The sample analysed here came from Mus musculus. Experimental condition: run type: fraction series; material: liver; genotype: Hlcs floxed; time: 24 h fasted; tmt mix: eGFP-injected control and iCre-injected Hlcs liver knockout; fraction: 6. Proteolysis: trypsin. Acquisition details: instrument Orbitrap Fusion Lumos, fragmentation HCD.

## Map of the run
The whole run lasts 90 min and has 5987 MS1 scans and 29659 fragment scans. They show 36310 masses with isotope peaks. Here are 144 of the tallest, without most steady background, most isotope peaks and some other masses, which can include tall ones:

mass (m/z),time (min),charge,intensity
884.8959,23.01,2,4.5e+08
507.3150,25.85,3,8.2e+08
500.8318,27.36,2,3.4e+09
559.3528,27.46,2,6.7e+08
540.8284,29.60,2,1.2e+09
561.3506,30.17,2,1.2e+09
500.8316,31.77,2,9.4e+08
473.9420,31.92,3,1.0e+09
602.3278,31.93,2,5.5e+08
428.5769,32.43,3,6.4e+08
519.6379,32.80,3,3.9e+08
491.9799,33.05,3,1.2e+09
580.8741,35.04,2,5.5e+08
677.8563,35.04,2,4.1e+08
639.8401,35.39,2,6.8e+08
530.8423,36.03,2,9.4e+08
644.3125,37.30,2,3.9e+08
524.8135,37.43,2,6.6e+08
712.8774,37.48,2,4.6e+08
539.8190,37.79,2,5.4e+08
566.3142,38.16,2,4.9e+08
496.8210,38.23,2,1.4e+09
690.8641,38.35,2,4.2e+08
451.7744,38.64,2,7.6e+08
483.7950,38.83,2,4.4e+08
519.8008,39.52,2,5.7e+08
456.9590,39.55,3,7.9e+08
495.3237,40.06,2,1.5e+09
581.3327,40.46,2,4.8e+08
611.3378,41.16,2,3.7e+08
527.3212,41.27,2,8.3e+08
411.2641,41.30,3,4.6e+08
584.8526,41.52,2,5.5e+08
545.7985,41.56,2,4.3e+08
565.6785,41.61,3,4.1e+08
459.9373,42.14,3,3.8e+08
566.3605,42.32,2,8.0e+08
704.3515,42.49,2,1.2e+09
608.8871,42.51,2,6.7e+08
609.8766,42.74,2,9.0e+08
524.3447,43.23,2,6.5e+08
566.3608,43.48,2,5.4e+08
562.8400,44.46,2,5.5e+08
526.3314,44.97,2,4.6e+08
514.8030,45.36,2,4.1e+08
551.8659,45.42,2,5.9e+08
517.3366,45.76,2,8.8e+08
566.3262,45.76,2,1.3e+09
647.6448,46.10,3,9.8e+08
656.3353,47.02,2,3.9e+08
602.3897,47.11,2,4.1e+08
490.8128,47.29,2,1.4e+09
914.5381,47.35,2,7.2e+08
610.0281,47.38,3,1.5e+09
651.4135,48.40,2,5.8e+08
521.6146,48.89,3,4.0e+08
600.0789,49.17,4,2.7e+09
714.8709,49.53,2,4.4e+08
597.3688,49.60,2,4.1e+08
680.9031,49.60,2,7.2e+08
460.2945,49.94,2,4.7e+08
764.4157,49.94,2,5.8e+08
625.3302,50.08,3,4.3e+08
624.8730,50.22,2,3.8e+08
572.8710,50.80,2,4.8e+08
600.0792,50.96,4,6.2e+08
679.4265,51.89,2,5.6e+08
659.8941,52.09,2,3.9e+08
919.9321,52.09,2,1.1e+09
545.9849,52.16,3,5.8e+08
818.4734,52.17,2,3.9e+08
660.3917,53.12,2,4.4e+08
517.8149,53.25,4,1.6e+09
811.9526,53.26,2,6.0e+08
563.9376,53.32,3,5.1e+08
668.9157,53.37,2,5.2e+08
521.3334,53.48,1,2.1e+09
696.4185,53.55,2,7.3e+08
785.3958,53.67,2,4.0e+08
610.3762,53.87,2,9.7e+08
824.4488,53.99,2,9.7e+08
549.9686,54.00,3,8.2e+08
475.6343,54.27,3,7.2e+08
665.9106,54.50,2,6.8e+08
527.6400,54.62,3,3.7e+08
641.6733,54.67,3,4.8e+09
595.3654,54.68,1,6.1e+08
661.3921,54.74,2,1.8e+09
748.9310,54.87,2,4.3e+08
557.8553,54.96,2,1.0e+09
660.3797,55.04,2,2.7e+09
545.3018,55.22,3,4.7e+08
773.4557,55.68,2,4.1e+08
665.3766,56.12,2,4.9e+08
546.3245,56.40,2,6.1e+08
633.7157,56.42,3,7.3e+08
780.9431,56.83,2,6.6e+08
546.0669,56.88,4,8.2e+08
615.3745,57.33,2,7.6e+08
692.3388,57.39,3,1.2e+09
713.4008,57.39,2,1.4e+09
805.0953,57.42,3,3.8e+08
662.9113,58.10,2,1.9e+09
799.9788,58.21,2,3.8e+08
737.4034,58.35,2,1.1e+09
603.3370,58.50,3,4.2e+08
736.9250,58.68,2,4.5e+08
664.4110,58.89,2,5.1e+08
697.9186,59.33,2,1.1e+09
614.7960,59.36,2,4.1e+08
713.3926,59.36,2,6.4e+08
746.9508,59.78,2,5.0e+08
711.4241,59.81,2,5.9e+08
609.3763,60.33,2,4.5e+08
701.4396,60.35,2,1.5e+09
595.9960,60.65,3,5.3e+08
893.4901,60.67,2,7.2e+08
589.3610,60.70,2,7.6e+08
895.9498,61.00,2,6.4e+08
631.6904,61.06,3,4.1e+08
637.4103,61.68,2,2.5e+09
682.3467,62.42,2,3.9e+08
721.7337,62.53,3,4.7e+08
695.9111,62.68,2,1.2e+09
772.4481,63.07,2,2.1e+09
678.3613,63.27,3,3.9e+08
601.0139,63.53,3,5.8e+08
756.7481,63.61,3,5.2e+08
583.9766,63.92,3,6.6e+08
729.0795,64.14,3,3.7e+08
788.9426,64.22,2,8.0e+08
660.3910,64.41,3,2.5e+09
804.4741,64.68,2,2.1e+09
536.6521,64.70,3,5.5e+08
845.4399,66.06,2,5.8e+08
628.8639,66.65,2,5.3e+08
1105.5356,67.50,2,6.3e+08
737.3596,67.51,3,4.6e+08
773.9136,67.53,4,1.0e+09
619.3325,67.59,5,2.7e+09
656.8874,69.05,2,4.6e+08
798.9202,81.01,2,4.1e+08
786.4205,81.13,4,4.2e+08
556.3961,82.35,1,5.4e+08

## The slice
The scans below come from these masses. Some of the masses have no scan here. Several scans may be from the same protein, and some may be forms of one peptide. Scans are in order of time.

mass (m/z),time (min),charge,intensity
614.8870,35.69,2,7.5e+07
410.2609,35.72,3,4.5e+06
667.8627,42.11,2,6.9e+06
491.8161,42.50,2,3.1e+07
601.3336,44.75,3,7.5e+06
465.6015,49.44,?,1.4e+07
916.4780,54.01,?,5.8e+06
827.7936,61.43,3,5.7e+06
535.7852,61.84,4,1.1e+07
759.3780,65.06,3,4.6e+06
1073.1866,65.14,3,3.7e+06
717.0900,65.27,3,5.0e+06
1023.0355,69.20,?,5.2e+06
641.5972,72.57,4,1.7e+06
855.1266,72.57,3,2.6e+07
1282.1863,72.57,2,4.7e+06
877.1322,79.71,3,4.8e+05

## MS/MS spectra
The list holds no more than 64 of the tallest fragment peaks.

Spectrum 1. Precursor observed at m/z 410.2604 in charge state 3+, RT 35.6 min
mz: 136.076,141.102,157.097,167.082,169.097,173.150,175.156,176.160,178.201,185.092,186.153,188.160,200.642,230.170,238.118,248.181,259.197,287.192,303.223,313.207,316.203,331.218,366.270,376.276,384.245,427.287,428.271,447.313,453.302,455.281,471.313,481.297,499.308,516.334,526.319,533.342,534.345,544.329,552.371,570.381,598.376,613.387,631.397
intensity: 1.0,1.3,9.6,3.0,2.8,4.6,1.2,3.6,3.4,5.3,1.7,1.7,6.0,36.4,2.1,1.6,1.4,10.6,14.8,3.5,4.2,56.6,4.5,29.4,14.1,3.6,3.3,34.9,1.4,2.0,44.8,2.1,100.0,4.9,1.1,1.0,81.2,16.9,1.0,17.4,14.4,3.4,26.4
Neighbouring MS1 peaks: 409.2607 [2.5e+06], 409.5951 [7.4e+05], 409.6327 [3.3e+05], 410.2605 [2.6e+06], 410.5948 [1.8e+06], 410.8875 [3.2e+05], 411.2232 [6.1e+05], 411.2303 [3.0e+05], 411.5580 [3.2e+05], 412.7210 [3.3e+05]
Peaks accounted for: 376.276 [y_1], 447.313 [y_2], 534.345 [y_3], 631.397 [y_4], 316.203 [y_4(2+)], 331.218 [b_1], 428.271 [b_2], 499.308 [b_3], 598.376 [b_4], 516.334 [y_3-H2O], 613.387 [y_4-H2O], 481.297 [b_3-H2O], 303.223 [a_1], 471.313 [a_3], 570.381 [a_4], 141.102 [internal PA-CO], 157.097 [internal PS-CO], 167.082 [internal PS-H2O], 169.097 [internal PA], 185.092 [internal PS], 230.170 [intact tag]
First choice: [TMT6plex]-TPAVPSAK[TMT6plex] [99%]

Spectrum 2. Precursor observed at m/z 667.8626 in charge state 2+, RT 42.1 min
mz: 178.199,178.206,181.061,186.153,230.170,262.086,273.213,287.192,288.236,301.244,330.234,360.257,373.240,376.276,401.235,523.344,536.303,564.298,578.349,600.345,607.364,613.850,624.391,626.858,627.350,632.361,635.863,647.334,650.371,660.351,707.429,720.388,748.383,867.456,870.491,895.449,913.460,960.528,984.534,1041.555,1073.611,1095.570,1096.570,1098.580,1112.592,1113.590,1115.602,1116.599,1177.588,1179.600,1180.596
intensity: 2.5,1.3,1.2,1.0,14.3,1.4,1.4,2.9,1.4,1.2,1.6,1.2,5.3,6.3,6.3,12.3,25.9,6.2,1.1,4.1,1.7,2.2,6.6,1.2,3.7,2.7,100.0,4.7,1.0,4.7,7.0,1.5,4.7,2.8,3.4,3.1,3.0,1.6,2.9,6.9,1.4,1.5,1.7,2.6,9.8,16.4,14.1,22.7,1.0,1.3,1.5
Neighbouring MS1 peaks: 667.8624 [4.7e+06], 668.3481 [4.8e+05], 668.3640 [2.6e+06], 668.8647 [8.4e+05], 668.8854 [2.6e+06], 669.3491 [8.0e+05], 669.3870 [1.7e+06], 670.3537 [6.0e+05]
Peaks accounted for: 376.276 [y_1], 523.344 [y_2], 624.391 [y_3], 287.192 [b_1], 401.235 [b_2], 564.298 [b_3], 607.364 [y_3-NH3], 707.429 [y_4-CH4SO], 870.491 [y_5-CH4SO], 984.534 [y_6-CH4SO], 647.334 [b_4-CH4SO], 748.383 [b_5-CH4SO], 895.449 [b_6-CH4SO], 373.240 [a_2], 536.303 [a_3], 635.863 [parent-CH4SO(2+)], 230.170 [intact tag]
First choice: [TMT6plex]-GNYM[Oxidation]TFK[TMT6plex] [99%]

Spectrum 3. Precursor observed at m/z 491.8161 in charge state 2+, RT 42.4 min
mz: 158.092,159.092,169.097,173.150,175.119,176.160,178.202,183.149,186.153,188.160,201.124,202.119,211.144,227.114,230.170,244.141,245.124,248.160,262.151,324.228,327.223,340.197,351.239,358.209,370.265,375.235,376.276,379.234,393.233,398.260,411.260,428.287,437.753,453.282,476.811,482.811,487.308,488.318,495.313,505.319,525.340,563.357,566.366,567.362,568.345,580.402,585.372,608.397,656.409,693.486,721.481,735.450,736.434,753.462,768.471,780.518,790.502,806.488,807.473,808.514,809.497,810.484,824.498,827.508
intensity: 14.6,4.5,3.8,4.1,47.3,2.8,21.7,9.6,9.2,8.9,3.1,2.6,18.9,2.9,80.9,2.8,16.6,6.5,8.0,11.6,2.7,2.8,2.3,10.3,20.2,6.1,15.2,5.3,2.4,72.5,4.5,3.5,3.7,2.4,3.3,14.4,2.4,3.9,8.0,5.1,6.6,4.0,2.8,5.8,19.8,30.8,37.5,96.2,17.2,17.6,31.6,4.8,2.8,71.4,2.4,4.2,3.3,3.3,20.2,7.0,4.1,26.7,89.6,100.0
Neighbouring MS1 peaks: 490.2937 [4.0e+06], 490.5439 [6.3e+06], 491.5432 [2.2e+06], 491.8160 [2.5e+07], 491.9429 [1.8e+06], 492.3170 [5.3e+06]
Peaks accounted for: 175.119 [y_1], 262.151 [y_2], 375.235 [y_3], 488.318 [y_4], 585.372 [y_5], 656.409 [y_6], 327.223 [b_1], 398.260 [b_2], 495.313 [b_3], 608.397 [b_4], 721.481 [b_5], 808.514 [b_6], 158.092 [y_1-NH3], 244.141 [y_2-H2O], 245.124 [y_2-NH3], 358.209 [y_3-NH3], 567.362 [y_5-H2O], 568.345 [y_5-NH3], 790.502 [b_6-H2O], 370.265 [a_2], 580.402 [a_4], 693.486 [a_5], 780.518 [a_6], 482.811 [parent-H2O(2+)], 169.097 [internal AP], 183.149 [internal PL-CO], 201.124 [internal LS], 211.144 [internal PL], 324.228 [internal PLL], 411.260 [internal PLLS], 230.170 [intact tag]
First choice: [TMT6plex]-PAPLLSR [99%]

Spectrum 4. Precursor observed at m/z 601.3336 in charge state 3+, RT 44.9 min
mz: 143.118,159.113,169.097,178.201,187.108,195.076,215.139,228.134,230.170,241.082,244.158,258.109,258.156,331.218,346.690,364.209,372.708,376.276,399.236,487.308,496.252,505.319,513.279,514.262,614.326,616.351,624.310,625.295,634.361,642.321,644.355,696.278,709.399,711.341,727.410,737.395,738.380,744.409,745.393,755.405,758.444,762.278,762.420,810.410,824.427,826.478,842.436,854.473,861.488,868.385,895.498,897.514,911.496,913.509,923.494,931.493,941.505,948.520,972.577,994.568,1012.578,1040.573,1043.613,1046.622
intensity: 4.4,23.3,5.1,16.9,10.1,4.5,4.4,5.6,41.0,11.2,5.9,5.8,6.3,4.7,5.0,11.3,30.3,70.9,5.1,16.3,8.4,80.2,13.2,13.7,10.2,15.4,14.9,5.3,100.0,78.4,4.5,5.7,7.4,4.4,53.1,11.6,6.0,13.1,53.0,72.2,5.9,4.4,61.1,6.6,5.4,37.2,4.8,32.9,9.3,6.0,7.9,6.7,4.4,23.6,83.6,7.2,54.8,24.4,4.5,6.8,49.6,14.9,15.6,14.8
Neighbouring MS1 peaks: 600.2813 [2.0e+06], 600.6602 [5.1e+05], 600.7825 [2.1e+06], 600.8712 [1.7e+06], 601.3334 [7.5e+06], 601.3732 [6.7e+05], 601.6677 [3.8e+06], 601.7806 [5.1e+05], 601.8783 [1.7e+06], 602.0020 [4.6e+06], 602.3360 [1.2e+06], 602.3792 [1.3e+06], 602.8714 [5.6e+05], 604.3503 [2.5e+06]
Peaks accounted for: 376.276 [y_1], 505.319 [y_2], 634.361 [y_3], 762.420 [y_4], 861.488 [y_5], 948.520 [y_6], 399.236 [b_3], 514.262 [b_4], 642.321 [b_5], 755.405 [b_6], 854.473 [b_7], 941.505 [b_8], 1040.573 [b_9], 487.308 [y_2-H2O], 244.158 [y_2-H2O(2+)], 616.351 [y_3-H2O], 744.409 [y_4-H2O], 745.393 [y_4-NH3], 372.708 [y_4-H2O(2+)], 931.493 [y_6-NH3], 496.252 [b_4-H2O], 624.310 [b_5-H2O], 625.295 [b_5-NH3], 737.395 [b_6-H2O], 738.380 [b_6-NH3], 923.494 [b_8-H2O], 215.139 [a_2], 614.326 [a_5], 727.410 [a_6], 826.478 [a_7], 913.509 [a_8], 1012.578 [a_9], 159.113 [internal VS-CO], 169.097 [internal VS-H2O], 187.108 [internal VS], 228.134 [internal VQ], 258.109 [internal QE], 513.279 [internal LRDQ], 230.170 [intact tag]
First choice: ELRDQIVSVQEEK[TMT6plex] [99%]

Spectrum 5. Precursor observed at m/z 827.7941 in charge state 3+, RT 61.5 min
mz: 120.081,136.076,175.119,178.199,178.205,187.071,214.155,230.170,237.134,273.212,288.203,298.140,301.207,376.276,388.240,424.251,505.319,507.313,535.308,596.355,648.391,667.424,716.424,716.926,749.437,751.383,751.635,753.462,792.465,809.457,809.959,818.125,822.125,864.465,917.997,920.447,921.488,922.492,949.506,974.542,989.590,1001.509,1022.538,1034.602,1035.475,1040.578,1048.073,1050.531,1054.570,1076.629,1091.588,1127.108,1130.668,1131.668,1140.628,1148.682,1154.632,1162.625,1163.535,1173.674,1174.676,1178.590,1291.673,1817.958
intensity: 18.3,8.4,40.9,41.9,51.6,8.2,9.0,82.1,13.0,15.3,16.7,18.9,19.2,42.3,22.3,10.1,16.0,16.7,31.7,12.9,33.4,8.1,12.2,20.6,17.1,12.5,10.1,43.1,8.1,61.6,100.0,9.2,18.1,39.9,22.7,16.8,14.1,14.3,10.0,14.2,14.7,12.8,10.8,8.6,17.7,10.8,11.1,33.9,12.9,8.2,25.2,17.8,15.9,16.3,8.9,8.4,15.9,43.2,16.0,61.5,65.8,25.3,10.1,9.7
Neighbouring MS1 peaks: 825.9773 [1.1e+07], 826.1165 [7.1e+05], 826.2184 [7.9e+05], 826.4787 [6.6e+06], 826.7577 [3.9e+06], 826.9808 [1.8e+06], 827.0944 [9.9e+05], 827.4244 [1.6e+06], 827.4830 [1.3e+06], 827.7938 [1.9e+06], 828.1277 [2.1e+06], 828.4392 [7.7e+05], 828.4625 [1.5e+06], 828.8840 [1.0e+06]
Peaks accounted for: 175.119 [y_1], 753.462 [y_7], 716.424 [y_13(2+)], 809.457 [y_15(2+)], 301.207 [b_1], 388.240 [b_2], 535.308 [b_3], 648.391 [b_4], 749.437 [b_5], 864.465 [b_6], 921.488 [b_7], 1050.531 [b_8], 1178.590 [b_9], 1291.673 [b_10], 989.590 [y_9-NH3], 1076.629 [y_10-NH3], 1173.674 [y_11-NH3], 273.212 [a_1], 507.313 [a_3], 1022.538 [a_8], 822.125 [parent-NH3(3+)], 120.081 [immonium F], 230.170 [intact tag], 716.926 [y_13(2+) isotope], 809.959 [y_15(2+) isotope], 922.492 [b_7 isotope], 1174.676 [y_11-NH3 isotope]
First choice: [TMT6plex]-ASFITDGEQLPSPRPAPLLSR [99%]

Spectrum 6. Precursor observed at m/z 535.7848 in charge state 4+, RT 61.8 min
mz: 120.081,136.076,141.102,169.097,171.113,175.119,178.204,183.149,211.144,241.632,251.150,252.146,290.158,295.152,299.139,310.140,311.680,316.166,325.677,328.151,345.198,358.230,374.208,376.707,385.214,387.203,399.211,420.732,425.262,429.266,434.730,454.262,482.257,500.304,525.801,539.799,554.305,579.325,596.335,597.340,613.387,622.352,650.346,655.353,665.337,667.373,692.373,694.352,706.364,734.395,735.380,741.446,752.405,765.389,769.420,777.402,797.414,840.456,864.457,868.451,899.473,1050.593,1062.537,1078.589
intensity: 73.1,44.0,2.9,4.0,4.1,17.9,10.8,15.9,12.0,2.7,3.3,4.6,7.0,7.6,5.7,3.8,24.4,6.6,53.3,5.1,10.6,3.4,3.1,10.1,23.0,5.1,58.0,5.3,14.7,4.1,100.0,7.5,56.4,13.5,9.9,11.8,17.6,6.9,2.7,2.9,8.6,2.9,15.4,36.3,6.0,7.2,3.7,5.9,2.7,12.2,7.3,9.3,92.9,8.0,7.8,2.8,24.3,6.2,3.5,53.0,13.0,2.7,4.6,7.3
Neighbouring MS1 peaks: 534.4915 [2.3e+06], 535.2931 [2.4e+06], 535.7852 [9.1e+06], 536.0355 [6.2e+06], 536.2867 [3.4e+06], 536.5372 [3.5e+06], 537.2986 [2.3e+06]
Peaks accounted for: 175.119 [y_1], 425.262 [y_3], 554.305 [y_4], 655.353 [y_5], 752.405 [y_6], 376.707 [y_6(2+)], 899.473 [y_7], 1062.537 [y_8], 345.198 [b_1], 482.257 [b_2], 241.632 [b_2(2+)], 290.158 [b_3(2+)], 650.346 [b_4], 325.677 [b_4(2+)], 797.414 [b_5], 399.211 [b_5(2+)], 868.451 [b_6], 434.730 [b_6(2+)], 1078.589 [b_8], 539.799 [b_8(2+)], 295.152 [y_2-NH3], 734.395 [y_6-H2O], 735.380 [y_6-NH3], 454.262 [a_2], 622.352 [a_4], 769.420 [a_5], 840.456 [a_6], 1050.593 [a_8], 141.102 [internal PA-CO], 169.097 [internal PA], 183.149 [internal PL-CO], 211.144 [internal PL], 251.150 [internal LH], 310.140 [internal PTE-H2O], 316.166 [internal PAF], 328.151 [internal PTE], 374.208 [internal PLY], 387.203 [internal PAFA], 597.340 [internal PAFAPL], 120.081 [immonium F], 136.076 [immonium Y]
First choice: [TMT6plex]-DHPAFAPLYFPTELHR [99%]

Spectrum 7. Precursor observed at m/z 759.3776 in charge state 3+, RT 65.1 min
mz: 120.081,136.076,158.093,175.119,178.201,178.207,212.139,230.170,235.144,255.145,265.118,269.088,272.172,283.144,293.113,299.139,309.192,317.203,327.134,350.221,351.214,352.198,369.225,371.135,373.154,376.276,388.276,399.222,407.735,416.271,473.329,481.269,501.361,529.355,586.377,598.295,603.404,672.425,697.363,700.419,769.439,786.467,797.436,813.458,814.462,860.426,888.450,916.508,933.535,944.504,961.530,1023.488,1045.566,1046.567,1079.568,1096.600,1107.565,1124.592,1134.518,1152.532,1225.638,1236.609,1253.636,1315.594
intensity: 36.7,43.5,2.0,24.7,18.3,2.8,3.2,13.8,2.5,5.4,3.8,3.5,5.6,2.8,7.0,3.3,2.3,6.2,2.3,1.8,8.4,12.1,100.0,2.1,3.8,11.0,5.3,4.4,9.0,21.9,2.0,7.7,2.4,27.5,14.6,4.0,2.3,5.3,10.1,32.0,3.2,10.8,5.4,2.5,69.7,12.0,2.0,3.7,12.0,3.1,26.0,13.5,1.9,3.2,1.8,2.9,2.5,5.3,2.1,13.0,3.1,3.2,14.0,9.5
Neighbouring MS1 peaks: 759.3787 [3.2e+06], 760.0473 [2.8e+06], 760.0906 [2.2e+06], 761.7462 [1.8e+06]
Peaks accounted for: 175.119 [y_1], 272.172 [y_2], 369.225 [y_3], 598.295 [y_5], 697.363 [y_6], 860.426 [y_7], 1023.488 [y_8], 1152.532 [y_9], 1315.594 [y_10], 317.203 [b_1], 416.271 [b_2], 529.355 [b_3], 586.377 [b_4], 700.419 [b_5], 814.462 [b_6], 961.530 [b_7], 1124.592 [b_8], 1253.636 [b_9], 158.093 [y_1-NH3], 255.145 [y_2-NH3], 351.214 [y_3-H2O], 352.198 [y_3-NH3], 1134.518 [y_9-H2O], 797.436 [b_6-NH3], 944.504 [b_7-NH3], 1107.565 [b_8-NH3], 1236.609 [b_9-NH3], 388.276 [a_2], 501.361 [a_3], 672.425 [a_5], 786.467 [a_6], 933.535 [a_7], 1096.600 [a_8], 1225.638 [a_9], 265.118 [internal YE-CO], 293.113 [internal YE], 299.139 [internal YY-CO], 327.134 [internal YY], 120.081 [immonium F], 136.076 [immonium Y], 230.170 [intact tag]
First choice: [TMT6plex]-SVLGNNFYEYYVNDPPR [99%]

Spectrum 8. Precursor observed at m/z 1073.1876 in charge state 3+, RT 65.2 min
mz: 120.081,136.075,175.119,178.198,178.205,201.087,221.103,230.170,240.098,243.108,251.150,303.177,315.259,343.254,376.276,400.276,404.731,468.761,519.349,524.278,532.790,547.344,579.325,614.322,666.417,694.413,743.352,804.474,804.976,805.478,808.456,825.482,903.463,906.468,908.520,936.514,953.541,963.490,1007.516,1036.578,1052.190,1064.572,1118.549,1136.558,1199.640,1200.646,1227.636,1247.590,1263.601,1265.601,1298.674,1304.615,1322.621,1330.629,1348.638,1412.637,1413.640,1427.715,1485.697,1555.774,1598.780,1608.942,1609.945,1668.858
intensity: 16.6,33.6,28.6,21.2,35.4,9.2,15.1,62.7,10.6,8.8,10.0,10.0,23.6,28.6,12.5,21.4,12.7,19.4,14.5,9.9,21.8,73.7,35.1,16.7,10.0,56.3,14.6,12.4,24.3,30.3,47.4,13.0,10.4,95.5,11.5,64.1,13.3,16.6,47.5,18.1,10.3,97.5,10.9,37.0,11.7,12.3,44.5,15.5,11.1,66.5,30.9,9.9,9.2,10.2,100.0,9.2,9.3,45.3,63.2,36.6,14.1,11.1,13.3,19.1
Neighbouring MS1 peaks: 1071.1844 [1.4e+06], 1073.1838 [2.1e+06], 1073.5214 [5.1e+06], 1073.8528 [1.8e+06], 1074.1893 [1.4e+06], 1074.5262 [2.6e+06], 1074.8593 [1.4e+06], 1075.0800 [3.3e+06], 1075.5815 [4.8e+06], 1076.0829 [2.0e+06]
Peaks accounted for: 175.119 [y_1], 303.177 [y_2], 579.325 [y_4], 906.468 [y_7], 1007.516 [y_8], 1136.558 [y_9], 1265.601 [y_10], 1412.637 [y_11], 343.254 [b_1], 400.276 [b_2], 547.344 [b_3], 694.413 [b_4], 808.456 [b_5], 936.514 [b_6], 1064.572 [b_7], 1227.636 [b_8], 1298.674 [b_9], 1427.715 [b_10], 1555.774 [b_11], 1668.858 [b_12], 903.463 [b_13(2+)], 1118.549 [y_9-H2O], 1247.590 [y_10-H2O], 1348.638 [y_11-CH4SO], 1485.697 [y_12-CH4SO], 1598.780 [y_13-CH4SO], 315.259 [a_1], 519.349 [a_3], 666.417 [a_4], 908.520 [a_6], 1036.578 [a_7], 1199.640 [a_8], 201.087 [internal AE], 243.108 [internal NQ], 251.150 [internal LH], 120.081 [immonium F], 136.075 [immonium Y], 230.170 [intact tag], 1200.646 [a_8 isotope], 1413.640 [y_11 isotope]
First choice: [TMT6plex]-IGFFNQQYAEQLHM[Oxidation]EETPTEYLQR [99%]

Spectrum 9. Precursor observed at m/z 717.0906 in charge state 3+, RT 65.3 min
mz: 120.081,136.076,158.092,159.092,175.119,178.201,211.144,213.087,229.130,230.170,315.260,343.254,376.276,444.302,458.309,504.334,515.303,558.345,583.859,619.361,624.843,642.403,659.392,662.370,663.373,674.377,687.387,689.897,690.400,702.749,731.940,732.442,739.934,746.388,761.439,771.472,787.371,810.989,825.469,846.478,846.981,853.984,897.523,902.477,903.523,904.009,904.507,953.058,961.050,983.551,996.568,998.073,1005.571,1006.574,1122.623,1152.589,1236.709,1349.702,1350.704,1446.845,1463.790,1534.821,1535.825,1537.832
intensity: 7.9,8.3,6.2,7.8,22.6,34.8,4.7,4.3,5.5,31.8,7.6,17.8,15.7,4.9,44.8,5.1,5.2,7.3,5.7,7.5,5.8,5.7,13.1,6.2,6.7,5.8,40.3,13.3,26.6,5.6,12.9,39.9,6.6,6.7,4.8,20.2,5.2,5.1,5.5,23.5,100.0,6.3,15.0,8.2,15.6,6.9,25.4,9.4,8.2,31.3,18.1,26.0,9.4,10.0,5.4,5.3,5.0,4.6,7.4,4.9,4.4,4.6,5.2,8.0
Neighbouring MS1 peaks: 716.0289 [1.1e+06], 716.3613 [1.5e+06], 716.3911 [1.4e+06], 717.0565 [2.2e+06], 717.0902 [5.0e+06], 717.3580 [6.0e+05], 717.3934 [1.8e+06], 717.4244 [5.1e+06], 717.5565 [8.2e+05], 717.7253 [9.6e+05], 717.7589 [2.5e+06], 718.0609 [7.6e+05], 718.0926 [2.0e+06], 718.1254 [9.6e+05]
Peaks accounted for: 175.119 [y_1], 458.309 [y_4], 771.472 [y_7], 983.551 [y_9], 731.940 [y_13(2+)], 904.009 [y_17(2+)], 343.254 [b_1], 444.302 [b_2], 558.345 [b_4], 687.387 [b_5], 897.523 [b_7], 583.859 [b_9(2+)], 689.897 [b_11(2+)], 846.478 [b_14(2+)], 158.092 [y_1-NH3], 229.130 [y_2-NH3], 1122.623 [y_10-NH3], 315.260 [a_1], 659.392 [a_5], 230.170 [intact tag]
First choice: [TMT6plex]-LTGGEPLIRPDVVDIVAR [99%]

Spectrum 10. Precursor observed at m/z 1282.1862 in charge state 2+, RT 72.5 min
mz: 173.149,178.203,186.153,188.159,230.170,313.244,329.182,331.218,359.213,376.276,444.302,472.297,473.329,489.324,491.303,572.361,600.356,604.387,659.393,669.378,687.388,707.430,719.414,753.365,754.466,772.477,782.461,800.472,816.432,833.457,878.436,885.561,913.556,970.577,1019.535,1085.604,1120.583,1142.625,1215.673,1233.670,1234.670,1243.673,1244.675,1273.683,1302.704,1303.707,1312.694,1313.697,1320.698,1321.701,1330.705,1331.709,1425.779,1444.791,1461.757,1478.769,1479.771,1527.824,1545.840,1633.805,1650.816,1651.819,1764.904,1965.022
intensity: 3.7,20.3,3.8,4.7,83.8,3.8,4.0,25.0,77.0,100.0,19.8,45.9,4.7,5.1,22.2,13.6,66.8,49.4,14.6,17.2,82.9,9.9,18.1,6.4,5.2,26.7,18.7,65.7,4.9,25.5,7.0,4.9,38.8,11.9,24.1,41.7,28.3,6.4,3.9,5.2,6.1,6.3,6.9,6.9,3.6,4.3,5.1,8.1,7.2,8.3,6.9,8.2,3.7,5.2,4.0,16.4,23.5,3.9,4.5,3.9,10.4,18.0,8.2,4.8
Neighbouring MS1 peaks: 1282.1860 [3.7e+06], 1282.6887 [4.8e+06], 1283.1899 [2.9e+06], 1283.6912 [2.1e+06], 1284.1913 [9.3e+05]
Peaks accounted for: 376.276 [y_1], 491.303 [y_2], 604.387 [y_3], 719.414 [y_4], 833.457 [y_5], 1019.535 [y_6], 1120.583 [y_7], 1233.670 [y_8], 1320.698 [y_9], 1478.769 [y_11], 1650.816 [y_13], 359.213 [b_1], 472.297 [b_2], 600.356 [b_3], 687.388 [b_4], 800.472 [b_5], 913.556 [b_6], 970.577 [b_7], 1085.604 [b_8], 1142.625 [b_9], 1243.673 [b_10], 1330.705 [b_11], 816.432 [y_5-NH3], 1633.805 [y_13-NH3], 669.378 [b_4-H2O], 782.461 [b_5-H2O], 1312.694 [b_11-H2O], 1425.779 [b_12-H2O], 331.218 [a_1], 444.302 [a_2], 572.361 [a_3], 659.393 [a_4], 772.477 [a_5], 885.561 [a_6], 1215.673 [a_10], 1302.704 [a_11], 1273.683 [parent-NH3(2+)], 329.182 [internal IQS], 230.170 [intact tag], 1234.670 [y_8 isotope], 1244.675 [b_10 isotope], 1303.707 [a_11 isotope], 1313.697 [b_11-H2O isotope], 1321.701 [y_9 isotope], 1331.709 [b_11 isotope], 1479.771 [y_11 isotope], 1651.819 [y_13 isotope]
First choice: [TMT6plex]-EIQSLLGDGTSITWNDLDK[TMT6plex] [99%]

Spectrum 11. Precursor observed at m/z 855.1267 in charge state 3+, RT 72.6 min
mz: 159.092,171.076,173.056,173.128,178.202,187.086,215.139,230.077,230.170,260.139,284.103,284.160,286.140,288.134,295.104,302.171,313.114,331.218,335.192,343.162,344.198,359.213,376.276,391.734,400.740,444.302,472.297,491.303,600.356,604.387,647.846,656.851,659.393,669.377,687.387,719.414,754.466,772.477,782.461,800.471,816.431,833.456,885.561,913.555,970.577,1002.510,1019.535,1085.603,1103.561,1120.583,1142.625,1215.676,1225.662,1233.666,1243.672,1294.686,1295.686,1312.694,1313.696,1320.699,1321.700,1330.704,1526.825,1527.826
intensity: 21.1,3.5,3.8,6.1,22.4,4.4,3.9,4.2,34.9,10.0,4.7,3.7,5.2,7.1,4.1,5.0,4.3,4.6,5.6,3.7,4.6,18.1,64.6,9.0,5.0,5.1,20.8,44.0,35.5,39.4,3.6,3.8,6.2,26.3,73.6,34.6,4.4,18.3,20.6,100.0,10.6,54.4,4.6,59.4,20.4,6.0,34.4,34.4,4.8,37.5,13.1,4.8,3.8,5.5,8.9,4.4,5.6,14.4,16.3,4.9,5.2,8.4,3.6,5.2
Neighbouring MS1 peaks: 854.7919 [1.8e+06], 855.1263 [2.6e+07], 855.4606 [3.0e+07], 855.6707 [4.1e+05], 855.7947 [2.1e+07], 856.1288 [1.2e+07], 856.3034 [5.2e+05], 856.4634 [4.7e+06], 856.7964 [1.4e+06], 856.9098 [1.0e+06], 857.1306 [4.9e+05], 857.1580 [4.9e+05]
Same neutral mass as scan 10, at another charge and at about the same time. The peaks in common include that scan's y_2, y_3, y_4, y_5, y_6, y_7, y_8 and y_9.
Peaks accounted for: 376.276 [y_1], 491.303 [y_2], 604.387 [y_3], 719.414 [y_4], 833.456 [y_5], 1019.535 [y_6], 1120.583 [y_7], 1233.666 [y_8], 1320.699 [y_9], 359.213 [b_1], 472.297 [b_2], 600.356 [b_3], 687.387 [b_4], 800.471 [b_5], 913.555 [b_6], 970.577 [b_7], 1085.603 [b_8], 1142.625 [b_9], 1243.672 [b_10], 1330.704 [b_11], 816.431 [y_5-NH3], 1002.510 [y_6-NH3], 1103.561 [y_7-NH3], 669.377 [b_4-H2O], 782.461 [b_5-H2O], 1225.662 [b_10-H2O], 1312.694 [b_11-H2O], 1526.825 [b_13-H2O], 331.218 [a_1], 444.302 [a_2], 659.393 [a_4], 772.477 [a_5], 885.561 [a_6], 1215.676 [a_10], 173.056 [internal GD], 215.139 [internal IT], 230.077 [internal ND], 260.139 [internal TW-CO], 284.160 [internal TSI-H2O], 286.140 [internal LGD], 288.134 [internal TW], 302.171 [internal TSI], 343.162 [internal NDL], 159.092 [immonium W], 230.170 [intact tag], 1313.696 [b_11-H2O isotope], 1321.700 [y_9 isotope], 1527.826 [b_13-H2O isotope]
First choice: [TMT6plex]-EIQSLLGDGTSITWNDLDK[TMT6plex] [99%]

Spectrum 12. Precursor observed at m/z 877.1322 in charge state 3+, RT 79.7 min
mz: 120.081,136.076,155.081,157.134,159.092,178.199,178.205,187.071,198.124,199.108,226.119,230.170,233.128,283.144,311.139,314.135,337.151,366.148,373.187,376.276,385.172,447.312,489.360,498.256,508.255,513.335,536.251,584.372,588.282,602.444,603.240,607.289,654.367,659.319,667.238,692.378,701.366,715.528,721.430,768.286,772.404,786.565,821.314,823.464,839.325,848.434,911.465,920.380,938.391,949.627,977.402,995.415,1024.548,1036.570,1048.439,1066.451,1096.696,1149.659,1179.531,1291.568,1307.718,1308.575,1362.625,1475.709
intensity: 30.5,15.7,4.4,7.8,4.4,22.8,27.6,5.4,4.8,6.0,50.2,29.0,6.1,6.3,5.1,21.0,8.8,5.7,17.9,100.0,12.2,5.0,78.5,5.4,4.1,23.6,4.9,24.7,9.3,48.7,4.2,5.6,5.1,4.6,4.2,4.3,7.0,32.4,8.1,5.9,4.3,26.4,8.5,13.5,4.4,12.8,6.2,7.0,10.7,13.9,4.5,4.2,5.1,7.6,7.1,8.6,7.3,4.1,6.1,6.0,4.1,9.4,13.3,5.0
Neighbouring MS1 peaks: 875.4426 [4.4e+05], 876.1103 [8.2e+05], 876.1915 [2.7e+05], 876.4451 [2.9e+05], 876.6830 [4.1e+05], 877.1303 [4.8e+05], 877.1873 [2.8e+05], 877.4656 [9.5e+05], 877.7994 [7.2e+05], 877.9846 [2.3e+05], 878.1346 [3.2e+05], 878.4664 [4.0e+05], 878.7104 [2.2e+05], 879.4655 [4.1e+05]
Peaks accounted for: 376.276 [y_1], 489.360 [y_2], 602.444 [y_3], 715.528 [y_4], 786.565 [y_5], 949.627 [y_6], 1096.696 [y_7], 768.286 [b_7], 839.325 [b_8], 938.391 [b_9], 995.415 [b_10], 1066.451 [b_11], 1179.531 [b_12], 1308.575 [b_13], 155.081 [b_2-H2O], 603.240 [b_6-H2O], 821.314 [b_8-H2O], 920.380 [b_9-H2O], 977.402 [b_10-H2O], 1048.439 [b_11-H2O], 187.071 [internal AD], 198.124 [internal PQ-CO], 226.119 [internal PQ], 283.144 [internal FY-CO], 311.139 [internal FY], 366.148 [internal FM[Oxidation]A], 373.187 [internal PQF], 536.251 [internal PQFY], 607.289 [internal PQFYA], 120.081 [immonium F], 136.076 [immonium Y], 230.170 [intact tag]
First choice: TADGEFM[Oxidation]AVGAIEPQFYALLLK[TMT6plex] [99%]

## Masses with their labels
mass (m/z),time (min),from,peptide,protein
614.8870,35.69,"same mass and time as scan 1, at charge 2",[TMT6plex]-TPAVPSAK[TMT6plex],Amacr
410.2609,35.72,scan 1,[TMT6plex]-TPAVPSAK[TMT6plex],Amacr
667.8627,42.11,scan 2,[TMT6plex]-GNYM[Oxidation]TFK[TMT6plex],Abcf1
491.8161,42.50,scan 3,[TMT6plex]-PAPLLSR,Amacr (or a close relative)
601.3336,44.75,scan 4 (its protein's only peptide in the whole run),ELRDQIVSVQEEK[TMT6plex],Shtn1 (rests on one peptide)
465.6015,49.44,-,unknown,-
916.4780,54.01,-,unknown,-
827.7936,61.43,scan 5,[TMT6plex]-ASFITDGEQLPSPRPAPLLSR,Amacr
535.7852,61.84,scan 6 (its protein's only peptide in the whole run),[TMT6plex]-DHPAFAPLYFPTELHR,Hmox2 (rests on one peptide)
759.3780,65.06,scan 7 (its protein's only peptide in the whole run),[TMT6plex]-SVLGNNFYEYYVNDPPR,Gchfr (rests on one peptide)
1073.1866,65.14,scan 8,[TMT6plex]-IGFFNQQYAEQLHM[Oxidation]EETPTEYLQR,Abcf1
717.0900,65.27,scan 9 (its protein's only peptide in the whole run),[TMT6plex]-LTGGEPLIRPDVVDIVAR,Mocs1 (rests on one peptide)
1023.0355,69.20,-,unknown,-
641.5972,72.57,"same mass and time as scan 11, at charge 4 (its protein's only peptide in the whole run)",[TMT6plex]-EIQSLLGDGTSITWNDLDK[TMT6plex],Cyp4a12a (rests on one peptide)
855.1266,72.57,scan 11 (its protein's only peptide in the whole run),[TMT6plex]-EIQSLLGDGTSITWNDLDK[TMT6plex],Cyp4a12a (rests on one peptide)
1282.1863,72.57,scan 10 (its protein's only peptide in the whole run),[TMT6plex]-EIQSLLGDGTSITWNDLDK[TMT6plex],Cyp4a12a (rests on one peptide)
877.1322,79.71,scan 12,TADGEFM[Oxidation]AVGAIEPQFYALLLK[TMT6plex],Amacr

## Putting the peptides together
- Scans 1, 3, 5 and 12: 4 peptides of Alpha-methylacyl-CoA racemase (Amacr, O09174). These scans cover residues 224-245 and 312-340 of its 381 residues. 1 of the peptides could also come from a close relative.
- Scans 2 and 8: 2 peptides of ATP-binding cassette sub-family F member 1 (Abcf1, Q6P542). These scans cover residues 523-529 and 682-705 of its 837 residues.